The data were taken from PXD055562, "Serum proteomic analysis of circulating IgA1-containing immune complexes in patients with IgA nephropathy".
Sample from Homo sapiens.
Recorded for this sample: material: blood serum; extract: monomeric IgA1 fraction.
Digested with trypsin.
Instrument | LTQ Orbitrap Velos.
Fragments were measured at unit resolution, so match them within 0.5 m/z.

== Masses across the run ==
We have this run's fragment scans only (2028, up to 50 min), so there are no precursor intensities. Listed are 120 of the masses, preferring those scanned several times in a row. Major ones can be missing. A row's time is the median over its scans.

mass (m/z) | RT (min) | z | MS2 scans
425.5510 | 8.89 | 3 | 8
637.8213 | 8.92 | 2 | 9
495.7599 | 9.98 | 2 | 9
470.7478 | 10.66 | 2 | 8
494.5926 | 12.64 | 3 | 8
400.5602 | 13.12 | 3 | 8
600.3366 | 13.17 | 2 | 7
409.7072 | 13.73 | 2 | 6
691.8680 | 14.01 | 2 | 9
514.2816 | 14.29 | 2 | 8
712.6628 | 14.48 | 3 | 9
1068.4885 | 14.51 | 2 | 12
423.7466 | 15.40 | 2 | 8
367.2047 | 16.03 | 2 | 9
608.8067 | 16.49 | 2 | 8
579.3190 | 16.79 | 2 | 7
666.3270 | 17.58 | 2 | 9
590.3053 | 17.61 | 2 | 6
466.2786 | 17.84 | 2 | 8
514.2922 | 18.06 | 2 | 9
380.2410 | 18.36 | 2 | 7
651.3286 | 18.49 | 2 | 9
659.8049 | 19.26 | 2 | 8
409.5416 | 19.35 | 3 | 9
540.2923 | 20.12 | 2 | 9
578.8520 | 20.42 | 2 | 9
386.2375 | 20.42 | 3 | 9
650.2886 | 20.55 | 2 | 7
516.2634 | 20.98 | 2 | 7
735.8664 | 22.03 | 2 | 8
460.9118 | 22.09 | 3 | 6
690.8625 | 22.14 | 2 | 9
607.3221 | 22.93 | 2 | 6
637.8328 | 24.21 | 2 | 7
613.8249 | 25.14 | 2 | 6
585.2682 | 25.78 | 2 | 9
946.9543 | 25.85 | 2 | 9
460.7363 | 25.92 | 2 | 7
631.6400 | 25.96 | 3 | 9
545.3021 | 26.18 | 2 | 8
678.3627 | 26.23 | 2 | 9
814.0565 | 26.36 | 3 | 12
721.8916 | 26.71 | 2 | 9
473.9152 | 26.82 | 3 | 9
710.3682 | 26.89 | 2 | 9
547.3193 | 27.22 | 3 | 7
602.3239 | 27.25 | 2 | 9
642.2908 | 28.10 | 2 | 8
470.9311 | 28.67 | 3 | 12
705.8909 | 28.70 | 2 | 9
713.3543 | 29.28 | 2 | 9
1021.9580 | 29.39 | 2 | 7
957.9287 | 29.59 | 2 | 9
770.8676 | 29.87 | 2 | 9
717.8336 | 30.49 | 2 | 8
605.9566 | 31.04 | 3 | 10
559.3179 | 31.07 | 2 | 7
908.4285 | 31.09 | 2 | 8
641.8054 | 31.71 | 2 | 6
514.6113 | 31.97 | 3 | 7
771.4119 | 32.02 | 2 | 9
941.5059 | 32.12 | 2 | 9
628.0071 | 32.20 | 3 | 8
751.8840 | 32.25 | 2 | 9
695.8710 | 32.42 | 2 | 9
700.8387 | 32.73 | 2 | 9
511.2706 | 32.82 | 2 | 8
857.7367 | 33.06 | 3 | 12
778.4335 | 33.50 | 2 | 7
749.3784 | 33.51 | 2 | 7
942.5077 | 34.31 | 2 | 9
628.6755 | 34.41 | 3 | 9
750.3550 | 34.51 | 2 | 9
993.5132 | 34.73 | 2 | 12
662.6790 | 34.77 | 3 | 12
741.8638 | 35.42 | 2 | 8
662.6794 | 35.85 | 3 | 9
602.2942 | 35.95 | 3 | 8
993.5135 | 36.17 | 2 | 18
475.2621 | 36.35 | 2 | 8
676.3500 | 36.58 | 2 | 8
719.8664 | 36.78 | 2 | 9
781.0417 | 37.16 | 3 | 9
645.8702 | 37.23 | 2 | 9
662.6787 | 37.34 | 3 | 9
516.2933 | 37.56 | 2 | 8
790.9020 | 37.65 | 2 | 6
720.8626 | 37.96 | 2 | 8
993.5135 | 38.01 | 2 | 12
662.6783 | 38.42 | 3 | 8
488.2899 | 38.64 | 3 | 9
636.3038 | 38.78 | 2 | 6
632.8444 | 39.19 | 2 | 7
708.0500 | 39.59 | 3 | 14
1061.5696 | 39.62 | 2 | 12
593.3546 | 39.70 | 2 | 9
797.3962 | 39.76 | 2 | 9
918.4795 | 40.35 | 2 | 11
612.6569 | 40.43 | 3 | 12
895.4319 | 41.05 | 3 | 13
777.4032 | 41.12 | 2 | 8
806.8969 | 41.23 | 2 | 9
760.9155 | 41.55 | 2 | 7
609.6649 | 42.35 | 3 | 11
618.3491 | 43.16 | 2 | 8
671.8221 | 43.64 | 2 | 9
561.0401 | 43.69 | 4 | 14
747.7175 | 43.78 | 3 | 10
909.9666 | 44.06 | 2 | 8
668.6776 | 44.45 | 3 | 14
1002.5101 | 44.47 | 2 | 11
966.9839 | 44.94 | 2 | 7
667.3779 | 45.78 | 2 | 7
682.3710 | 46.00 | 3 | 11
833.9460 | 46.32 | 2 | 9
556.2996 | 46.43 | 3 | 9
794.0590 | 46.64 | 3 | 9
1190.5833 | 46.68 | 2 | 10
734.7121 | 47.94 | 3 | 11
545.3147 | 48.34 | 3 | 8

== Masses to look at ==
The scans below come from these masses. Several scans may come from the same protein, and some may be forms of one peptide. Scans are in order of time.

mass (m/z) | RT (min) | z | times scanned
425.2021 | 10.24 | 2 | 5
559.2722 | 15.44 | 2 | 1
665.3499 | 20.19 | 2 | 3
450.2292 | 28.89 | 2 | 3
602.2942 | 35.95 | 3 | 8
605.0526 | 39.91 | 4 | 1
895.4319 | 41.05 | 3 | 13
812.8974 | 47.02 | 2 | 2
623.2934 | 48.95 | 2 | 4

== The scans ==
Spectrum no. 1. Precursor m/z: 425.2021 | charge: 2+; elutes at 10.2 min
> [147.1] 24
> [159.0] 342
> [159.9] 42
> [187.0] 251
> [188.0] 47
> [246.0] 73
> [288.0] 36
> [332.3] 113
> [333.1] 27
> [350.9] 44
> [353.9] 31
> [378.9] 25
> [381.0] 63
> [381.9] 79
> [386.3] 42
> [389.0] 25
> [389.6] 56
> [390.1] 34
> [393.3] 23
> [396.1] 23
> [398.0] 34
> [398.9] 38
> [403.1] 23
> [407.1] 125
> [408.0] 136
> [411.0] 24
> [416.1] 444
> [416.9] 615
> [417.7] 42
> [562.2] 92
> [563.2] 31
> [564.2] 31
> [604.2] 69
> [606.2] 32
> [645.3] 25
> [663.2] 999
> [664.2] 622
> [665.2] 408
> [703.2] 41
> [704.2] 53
Putative peptide: VSSEGNEK
Confidence in the match: 85%
Other contenders: other (prob. 15%)
Protein: DNA polymerase zeta catalytic subunit (REV3L, O60673)
Ion assignments: 147.1 = y1, 159.0 = a2, 187.0 = b2, 246.0 = a3, 332.3 = y6 2+, 390.1 = y3, 403.1 = b4, 416.1 = p-H2O 2+, 645.3 = y6-H2O, 663.2 = y6, 703.2 = b7

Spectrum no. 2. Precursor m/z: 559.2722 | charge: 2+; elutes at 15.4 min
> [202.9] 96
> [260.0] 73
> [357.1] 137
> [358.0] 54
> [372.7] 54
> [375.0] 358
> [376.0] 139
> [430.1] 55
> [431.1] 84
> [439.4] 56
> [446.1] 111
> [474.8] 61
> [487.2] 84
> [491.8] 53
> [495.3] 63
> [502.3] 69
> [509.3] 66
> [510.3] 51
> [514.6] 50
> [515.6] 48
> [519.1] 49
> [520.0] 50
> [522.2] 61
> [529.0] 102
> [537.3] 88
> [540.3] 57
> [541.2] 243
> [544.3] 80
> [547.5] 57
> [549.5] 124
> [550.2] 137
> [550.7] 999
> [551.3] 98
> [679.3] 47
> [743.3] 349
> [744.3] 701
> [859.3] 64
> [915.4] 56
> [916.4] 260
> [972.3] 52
Putative peptide: SDGDPTVGELK
Confidence in the match: 98%
Protein: Inter-alpha-trypsin inhibitor heavy chain H2 (ITIH2, P19823)
Ion assignments: 202.9 = b2, 357.1 = b4-H2O, 375.0 = b4, 446.1 = y4, 550.2 = p-H2O 2+, 743.3 = y7, 915.4 = y9

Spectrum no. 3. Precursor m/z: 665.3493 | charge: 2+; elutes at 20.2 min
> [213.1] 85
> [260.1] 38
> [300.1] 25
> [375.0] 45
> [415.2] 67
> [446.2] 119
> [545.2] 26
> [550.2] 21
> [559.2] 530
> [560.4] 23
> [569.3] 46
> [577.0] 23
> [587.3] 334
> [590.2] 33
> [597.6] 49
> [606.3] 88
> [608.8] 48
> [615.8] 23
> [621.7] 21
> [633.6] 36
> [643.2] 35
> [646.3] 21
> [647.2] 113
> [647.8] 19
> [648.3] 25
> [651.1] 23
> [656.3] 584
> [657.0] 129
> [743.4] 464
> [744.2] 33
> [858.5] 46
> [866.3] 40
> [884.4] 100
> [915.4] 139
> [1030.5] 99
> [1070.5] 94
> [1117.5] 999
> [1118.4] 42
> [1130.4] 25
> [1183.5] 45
Relative to scan 2, this peptide measures about 212.15 Da heavier. Shared peaks include scan 2's y4, y7 and y9. Moved by the same mass: scan 2's b2 to 415.2 (b4 here), b4 to 587.3 (b6 here).
Putative peptide: LVSDGDPTVGELK
Confidence in the match: 99%
Protein: Inter-alpha-trypsin inhibitor heavy chain H2 (ITIH2, P19823)
Ion assignments: 213.1 = b2, 260.1 = y2, 300.1 = b3, 415.2 = b4, 446.2 = y4, 545.2 = y5, 550.2 = y11-H2O 2+, 559.2 = y11 2+, 569.3 = b6-H2O, 587.3 = b6, 608.8 = y12 2+, 646.3 = y6, 656.3 = p-H2O 2+, 743.4 = y7, 744.2 = y7 iso1, 858.5 = y8, 866.3 = b9-H2O, 884.4 = b9, 915.4 = y9, 1030.5 = y10, 1070.5 = b11, 1117.5 = y11, 1118.4 = y11 iso1, 1183.5 = b12

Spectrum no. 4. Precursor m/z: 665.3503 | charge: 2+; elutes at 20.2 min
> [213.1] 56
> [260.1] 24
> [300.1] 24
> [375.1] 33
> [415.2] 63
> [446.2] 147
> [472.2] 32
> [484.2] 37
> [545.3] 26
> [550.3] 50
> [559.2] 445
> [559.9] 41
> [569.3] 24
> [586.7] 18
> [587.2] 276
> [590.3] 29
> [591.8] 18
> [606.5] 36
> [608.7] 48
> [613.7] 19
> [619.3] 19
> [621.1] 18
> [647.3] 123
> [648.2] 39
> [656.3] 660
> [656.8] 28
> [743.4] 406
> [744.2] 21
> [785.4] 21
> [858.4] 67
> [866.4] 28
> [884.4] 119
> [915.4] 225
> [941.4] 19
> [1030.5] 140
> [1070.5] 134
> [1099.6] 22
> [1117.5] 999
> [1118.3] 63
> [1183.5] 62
The same precursor as scan 3 and at about the same time. Recurring here: scan 3's y5, y7, y8, y9, y10, y11, y11 2+ and y12 2+.
Putative peptide: LVSDGDPTVGELK
Confidence in the match: 99%
Protein: Inter-alpha-trypsin inhibitor heavy chain H2 (ITIH2, P19823)
Ion assignments: 213.1 = b2, 260.1 = y2, 300.1 = b3, 415.2 = b4, 446.2 = y4, 472.2 = b5, 545.3 = y5, 550.3 = y11-H2O 2+, 559.2 = y11 2+, 569.3 = b6-H2O, 587.2 = b6, 608.7 = y12 2+, 656.3 = p-H2O 2+, 743.4 = y7, 744.2 = y7 iso1, 785.4 = b8, 858.4 = y8, 866.4 = b9-H2O, 884.4 = b9, 915.4 = y9, 941.4 = b10, 1030.5 = y10, 1070.5 = b11, 1099.6 = y11-H2O, 1117.5 = y11, 1183.5 = b12

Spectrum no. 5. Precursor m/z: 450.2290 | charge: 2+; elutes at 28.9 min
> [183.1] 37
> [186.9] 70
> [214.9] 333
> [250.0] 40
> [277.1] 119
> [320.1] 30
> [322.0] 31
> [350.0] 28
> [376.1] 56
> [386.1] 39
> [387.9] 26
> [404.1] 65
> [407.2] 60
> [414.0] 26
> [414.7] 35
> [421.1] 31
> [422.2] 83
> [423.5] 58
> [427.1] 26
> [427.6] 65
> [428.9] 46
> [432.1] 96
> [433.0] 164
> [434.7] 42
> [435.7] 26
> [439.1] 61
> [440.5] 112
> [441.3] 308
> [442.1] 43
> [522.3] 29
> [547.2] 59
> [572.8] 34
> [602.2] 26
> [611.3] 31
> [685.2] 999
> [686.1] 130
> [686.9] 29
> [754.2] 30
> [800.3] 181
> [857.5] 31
Putative peptide: VDYDFLK
Confidence in the match: 95%
Protein: Inter-alpha-trypsin inhibitor heavy chain H2 (ITIH2, P19823)
Ion assignments: 186.9 = a2, 214.9 = b2, 350.0 = a3, 407.2 = y3, 441.3 = p-H2O 2+, 522.3 = y4, 685.2 = y5, 686.1 = y5 iso1, 800.3 = y6

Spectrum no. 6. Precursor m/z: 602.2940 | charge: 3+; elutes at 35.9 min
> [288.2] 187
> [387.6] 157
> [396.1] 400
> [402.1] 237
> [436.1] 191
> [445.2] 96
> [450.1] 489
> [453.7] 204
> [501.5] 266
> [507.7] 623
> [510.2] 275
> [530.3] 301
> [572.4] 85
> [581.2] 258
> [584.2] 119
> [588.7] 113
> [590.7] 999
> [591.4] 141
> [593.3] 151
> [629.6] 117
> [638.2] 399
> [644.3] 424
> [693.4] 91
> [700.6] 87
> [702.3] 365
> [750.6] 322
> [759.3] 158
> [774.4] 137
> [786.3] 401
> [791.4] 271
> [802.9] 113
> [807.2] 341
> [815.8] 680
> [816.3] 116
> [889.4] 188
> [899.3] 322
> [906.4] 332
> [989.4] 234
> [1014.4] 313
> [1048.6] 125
Putative peptide: AEDHFSVIDFNQNIR
Confidence in the match: 99%
Protein: Inter-alpha-trypsin inhibitor heavy chain H2 (ITIH2, P19823)
Ion assignments: 288.2 = y2, 396.1 = y6 2+, 402.1 = y3, 450.1 = b8 2+, 453.7 = y7 2+, 507.7 = b9 2+, 510.2 = y8 2+, 530.3 = y4, 572.4 = b10-H2O 2+, 581.2 = b10 2+, 638.2 = b11 2+, 644.3 = y5, 693.4 = b12-H2O 2+, 702.3 = b12 2+, 759.3 = b13 2+, 774.4 = y6-NH3, 786.3 = b7, 791.4 = y6, 802.9 = y13 2+, 815.8 = b14 2+, 889.4 = y7-NH3, 899.3 = b8, 906.4 = y7, 1014.4 = b9

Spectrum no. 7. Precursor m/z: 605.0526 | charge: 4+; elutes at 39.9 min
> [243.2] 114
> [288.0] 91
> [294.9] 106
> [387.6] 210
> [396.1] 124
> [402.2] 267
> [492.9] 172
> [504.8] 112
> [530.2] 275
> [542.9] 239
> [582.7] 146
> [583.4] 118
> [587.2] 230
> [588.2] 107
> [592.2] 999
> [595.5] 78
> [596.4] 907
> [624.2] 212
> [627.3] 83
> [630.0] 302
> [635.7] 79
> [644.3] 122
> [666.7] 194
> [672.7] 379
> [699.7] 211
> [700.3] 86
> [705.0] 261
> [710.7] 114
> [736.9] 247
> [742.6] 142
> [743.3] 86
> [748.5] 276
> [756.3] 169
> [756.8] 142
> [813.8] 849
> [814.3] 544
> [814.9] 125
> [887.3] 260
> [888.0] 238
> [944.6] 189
Against scan 6, the neutral mass is about 612.32 Da heavier. Shared peaks include that scan's y2, y3, y4 and y5. Shifted by that mass, divided by the ion's charge: that scan's b8 2+ to 756.3 (b13 2+ here), b9 2+ to 813.8 (b14 2+ here), b10 2+ to 887.3 (b15 2+ here), b11 2+ to 944.6 (b16 2+ here).
Putative peptide: LDDLRAEDHFSVIDFNQNIR
Confidence in the match: 90%
Protein: Inter-alpha-trypsin inhibitor heavy chain H2 (ITIH2, P19823)
Ion assignments: 288.0 = y2, 402.2 = y3, 504.8 = b13 3+, 530.2 = y4, 592.2 = b15 3+, 596.4 = b5-NH3 or y15-H2O 3+, 627.3 = y5-NH3, 630.0 = b16 3+, 644.3 = y5, 672.7 = b17 3+, 699.7 = b12 2+, 756.3 = b13 2+, 813.8 = b14 2+, 887.3 = b15 2+, 944.6 = b16 2+

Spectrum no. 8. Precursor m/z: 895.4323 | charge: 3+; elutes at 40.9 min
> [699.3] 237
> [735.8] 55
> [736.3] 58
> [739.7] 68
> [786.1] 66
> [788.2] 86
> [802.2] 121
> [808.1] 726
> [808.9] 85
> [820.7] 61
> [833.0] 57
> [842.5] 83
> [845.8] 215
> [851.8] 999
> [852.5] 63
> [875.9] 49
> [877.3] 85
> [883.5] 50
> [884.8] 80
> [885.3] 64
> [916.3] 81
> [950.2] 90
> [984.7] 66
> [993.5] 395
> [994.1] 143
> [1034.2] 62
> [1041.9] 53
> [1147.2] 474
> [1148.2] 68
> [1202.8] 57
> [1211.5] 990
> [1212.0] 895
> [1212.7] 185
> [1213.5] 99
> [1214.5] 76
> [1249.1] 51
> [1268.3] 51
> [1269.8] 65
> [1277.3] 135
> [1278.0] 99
Putative peptide: GMADQDGLKPTIDKPSEDSPPLEML
Confidence in the match: 90%
Protein: Inter-alpha-trypsin inhibitor heavy chain H1 (ITIH1, P19827)
Ion assignments: 699.3 = y6, 735.8 = b14 2+, 788.2 = b8, 808.1 = b23 3+, 851.8 = b24 3+, 916.3 = b9, 950.2 = b18 2+, 993.5 = b19 2+, 1034.2 = y19 2+, 1041.9 = b20 2+, 1147.2 = b22 2+, 1211.5 = b23 2+, 1277.3 = b24 2+

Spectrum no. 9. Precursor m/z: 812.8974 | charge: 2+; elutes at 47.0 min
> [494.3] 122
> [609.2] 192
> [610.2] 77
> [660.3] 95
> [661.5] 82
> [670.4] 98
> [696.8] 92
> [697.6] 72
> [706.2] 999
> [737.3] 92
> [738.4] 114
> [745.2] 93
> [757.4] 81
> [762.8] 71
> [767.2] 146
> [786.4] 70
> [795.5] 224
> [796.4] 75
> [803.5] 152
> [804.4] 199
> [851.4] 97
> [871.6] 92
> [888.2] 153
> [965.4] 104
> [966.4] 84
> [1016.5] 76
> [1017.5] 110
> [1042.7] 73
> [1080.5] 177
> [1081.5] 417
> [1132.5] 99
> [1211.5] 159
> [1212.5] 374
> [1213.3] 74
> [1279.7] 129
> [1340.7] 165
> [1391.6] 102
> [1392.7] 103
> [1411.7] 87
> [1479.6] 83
Putative peptide: TLAQMDDLQDFLSK
Confidence in the match: 99%
Protein: Inter-alpha-trypsin inhibitor heavy chain H2 (ITIH2, P19823)
Ion assignments: 494.3 = y4, 609.2 = y5, 610.2 = y5 iso1, 660.3 = b6, 670.4 = y11 2+, 706.2 = y12 2+, 737.3 = y6, 762.8 = y13 2+, 888.2 = b8, 965.4 = y8, 1016.5 = b9, 1080.5 = y9, 1211.5 = y10, 1391.6 = b12, 1392.7 = y12-H2O

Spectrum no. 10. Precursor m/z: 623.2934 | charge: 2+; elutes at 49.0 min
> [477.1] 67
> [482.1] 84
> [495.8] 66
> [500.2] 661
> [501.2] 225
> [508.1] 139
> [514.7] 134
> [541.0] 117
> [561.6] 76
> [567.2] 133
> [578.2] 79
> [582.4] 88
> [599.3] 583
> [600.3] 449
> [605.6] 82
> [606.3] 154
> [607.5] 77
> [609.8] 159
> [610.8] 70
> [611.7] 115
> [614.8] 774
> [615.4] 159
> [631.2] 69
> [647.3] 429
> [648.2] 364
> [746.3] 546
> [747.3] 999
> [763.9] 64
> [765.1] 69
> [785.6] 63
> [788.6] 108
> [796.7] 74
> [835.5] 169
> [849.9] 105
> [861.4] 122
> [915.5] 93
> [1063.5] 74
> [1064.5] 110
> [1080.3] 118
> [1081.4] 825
Putative peptide: AGELEVFNGYF
Confidence in the match: 45%
Other contenders: other (prob. 55%)
Protein: Inter-alpha-trypsin inhibitor heavy chain H2 (ITIH2, P19823), if the peptide is right
Ion assignments: 482.1 = y4-H2O or b5-H2O, 500.2 = y4 or b5, 599.3 = b6, 647.3 = y5, 746.3 = y6, 1063.5 = b10-NH3

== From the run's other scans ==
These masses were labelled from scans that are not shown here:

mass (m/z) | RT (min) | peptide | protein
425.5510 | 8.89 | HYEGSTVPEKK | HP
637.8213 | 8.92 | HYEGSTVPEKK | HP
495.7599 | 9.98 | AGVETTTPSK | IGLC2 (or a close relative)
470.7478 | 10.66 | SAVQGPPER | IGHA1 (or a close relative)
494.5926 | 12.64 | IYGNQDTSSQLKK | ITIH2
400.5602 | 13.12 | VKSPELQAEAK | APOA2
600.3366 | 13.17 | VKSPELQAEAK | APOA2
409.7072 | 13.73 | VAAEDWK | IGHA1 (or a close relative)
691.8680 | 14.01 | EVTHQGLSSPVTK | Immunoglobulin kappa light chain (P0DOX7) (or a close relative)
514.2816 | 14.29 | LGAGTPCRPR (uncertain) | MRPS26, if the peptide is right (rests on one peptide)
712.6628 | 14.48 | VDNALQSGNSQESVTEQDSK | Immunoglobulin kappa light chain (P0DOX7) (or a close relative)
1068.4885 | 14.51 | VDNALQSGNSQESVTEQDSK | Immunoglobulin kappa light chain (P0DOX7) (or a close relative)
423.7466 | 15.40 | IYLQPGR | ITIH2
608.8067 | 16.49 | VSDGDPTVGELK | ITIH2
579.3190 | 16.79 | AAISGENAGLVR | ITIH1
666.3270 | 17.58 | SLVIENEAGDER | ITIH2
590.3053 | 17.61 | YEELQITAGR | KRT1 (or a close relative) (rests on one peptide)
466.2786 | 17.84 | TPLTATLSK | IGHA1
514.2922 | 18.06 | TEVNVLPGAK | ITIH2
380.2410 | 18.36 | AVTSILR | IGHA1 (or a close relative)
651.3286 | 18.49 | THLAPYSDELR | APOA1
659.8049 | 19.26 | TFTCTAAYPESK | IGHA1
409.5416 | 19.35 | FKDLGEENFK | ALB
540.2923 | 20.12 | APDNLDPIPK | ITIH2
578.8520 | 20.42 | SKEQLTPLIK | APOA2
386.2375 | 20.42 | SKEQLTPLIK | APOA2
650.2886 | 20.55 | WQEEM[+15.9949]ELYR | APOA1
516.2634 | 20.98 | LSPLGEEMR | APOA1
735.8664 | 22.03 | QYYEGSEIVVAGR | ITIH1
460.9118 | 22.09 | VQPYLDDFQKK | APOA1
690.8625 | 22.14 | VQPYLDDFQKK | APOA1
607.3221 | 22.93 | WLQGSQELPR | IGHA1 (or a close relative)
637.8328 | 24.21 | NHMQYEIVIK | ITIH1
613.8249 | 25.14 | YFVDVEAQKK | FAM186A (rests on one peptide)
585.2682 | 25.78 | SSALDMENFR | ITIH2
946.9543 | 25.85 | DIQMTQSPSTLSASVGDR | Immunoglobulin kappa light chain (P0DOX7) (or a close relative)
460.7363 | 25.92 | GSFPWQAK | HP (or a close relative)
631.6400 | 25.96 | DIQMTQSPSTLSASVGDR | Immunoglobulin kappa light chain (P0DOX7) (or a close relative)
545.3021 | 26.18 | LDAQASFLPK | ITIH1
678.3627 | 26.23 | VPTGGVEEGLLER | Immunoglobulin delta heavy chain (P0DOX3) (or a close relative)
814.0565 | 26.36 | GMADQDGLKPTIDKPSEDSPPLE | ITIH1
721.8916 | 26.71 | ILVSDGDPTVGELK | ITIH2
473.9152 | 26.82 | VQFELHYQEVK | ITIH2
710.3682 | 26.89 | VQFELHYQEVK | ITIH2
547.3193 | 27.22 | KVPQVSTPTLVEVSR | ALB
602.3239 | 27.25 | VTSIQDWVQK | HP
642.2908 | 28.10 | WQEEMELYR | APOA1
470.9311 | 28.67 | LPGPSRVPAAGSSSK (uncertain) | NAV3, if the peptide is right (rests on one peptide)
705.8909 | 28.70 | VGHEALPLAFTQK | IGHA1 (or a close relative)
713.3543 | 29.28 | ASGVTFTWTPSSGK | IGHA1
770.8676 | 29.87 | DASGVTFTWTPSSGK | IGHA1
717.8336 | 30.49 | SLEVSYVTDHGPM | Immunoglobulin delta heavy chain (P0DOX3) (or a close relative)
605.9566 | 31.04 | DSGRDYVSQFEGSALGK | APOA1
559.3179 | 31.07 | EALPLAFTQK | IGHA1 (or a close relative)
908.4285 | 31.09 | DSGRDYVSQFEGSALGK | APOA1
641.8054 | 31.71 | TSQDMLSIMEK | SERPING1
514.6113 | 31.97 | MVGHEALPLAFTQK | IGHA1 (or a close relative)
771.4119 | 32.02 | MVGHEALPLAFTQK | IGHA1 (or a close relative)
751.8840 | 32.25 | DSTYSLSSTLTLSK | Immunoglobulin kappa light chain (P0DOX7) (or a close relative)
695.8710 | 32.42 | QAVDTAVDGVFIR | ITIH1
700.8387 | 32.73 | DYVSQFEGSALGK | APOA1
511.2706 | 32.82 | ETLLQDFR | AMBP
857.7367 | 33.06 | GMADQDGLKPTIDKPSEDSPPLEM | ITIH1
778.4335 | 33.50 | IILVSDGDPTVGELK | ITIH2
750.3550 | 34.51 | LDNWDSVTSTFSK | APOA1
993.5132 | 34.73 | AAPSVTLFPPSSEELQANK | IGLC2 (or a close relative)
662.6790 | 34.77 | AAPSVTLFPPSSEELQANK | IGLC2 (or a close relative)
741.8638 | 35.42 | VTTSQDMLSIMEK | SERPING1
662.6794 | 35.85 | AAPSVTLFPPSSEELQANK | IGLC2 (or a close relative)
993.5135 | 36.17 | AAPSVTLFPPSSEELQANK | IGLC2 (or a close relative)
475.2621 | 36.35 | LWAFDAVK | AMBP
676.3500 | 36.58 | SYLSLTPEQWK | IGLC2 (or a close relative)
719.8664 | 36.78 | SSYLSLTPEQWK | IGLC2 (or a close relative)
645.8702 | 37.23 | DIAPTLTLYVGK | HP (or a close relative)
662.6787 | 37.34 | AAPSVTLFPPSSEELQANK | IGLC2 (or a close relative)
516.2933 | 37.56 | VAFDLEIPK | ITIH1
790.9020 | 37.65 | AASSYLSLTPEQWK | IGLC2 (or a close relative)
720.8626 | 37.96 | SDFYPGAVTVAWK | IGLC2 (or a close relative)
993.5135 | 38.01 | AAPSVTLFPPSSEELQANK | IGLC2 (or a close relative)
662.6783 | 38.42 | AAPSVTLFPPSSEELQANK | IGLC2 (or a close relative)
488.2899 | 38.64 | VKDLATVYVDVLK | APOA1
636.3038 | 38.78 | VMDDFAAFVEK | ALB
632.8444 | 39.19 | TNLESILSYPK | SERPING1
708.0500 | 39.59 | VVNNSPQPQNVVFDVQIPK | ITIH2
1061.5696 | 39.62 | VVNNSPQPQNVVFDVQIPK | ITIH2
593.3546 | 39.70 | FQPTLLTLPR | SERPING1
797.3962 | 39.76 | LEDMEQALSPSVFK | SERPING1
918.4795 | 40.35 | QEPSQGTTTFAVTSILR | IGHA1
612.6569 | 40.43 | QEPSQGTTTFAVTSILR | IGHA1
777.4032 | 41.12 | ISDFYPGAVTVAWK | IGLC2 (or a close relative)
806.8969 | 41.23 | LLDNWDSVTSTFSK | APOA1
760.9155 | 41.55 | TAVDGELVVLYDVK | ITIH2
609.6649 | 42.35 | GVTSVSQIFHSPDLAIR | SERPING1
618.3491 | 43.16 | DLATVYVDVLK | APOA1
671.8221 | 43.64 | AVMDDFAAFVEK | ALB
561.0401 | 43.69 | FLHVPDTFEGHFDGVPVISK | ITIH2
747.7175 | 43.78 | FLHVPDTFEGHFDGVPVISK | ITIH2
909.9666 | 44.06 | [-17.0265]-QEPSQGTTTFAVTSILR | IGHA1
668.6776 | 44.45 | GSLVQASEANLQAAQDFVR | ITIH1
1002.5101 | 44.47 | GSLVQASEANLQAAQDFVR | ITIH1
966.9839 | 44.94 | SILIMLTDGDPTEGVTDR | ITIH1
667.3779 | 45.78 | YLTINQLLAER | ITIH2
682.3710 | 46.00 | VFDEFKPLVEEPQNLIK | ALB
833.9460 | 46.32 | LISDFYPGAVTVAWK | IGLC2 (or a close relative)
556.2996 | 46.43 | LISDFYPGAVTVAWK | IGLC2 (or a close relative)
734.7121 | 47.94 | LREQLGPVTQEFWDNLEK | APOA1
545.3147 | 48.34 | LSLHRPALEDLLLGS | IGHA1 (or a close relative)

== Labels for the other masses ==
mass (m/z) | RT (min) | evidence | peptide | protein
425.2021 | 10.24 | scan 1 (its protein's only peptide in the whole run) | VSSEGNEK | REV3L (rests on one peptide)
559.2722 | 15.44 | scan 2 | SDGDPTVGELK | ITIH2
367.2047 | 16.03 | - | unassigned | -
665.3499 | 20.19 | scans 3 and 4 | LVSDGDPTVGELK | ITIH2
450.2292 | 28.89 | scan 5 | VDYDFLK | ITIH2
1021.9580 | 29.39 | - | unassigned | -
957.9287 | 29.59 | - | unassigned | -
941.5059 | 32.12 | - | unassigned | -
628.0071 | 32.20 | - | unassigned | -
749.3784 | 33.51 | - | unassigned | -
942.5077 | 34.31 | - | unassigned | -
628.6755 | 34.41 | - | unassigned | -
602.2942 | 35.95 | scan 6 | AEDHFSVIDFNQNIR | ITIH2
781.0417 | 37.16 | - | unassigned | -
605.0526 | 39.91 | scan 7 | LDDLRAEDHFSVIDFNQNIR | ITIH2
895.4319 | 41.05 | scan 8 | GMADQDGLKPTIDKPSEDSPPLEML | ITIH1
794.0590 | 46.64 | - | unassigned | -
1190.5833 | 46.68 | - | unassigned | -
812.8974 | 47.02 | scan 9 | TLAQMDDLQDFLSK | ITIH2
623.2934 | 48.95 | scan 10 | AGELEVFNGYF (only a guess) | ITIH2, if the peptide is right

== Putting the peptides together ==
- Scans 2, 3, 4, 5, 6, 7 and 9: 6 peptides of Inter-alpha-trypsin inhibitor heavy chain H2 (ITIH2, P19823). These scans cover residues 337-356, 418-430, 457-463 and 558-571 of its 946 residues. Scan 10 may belong here too.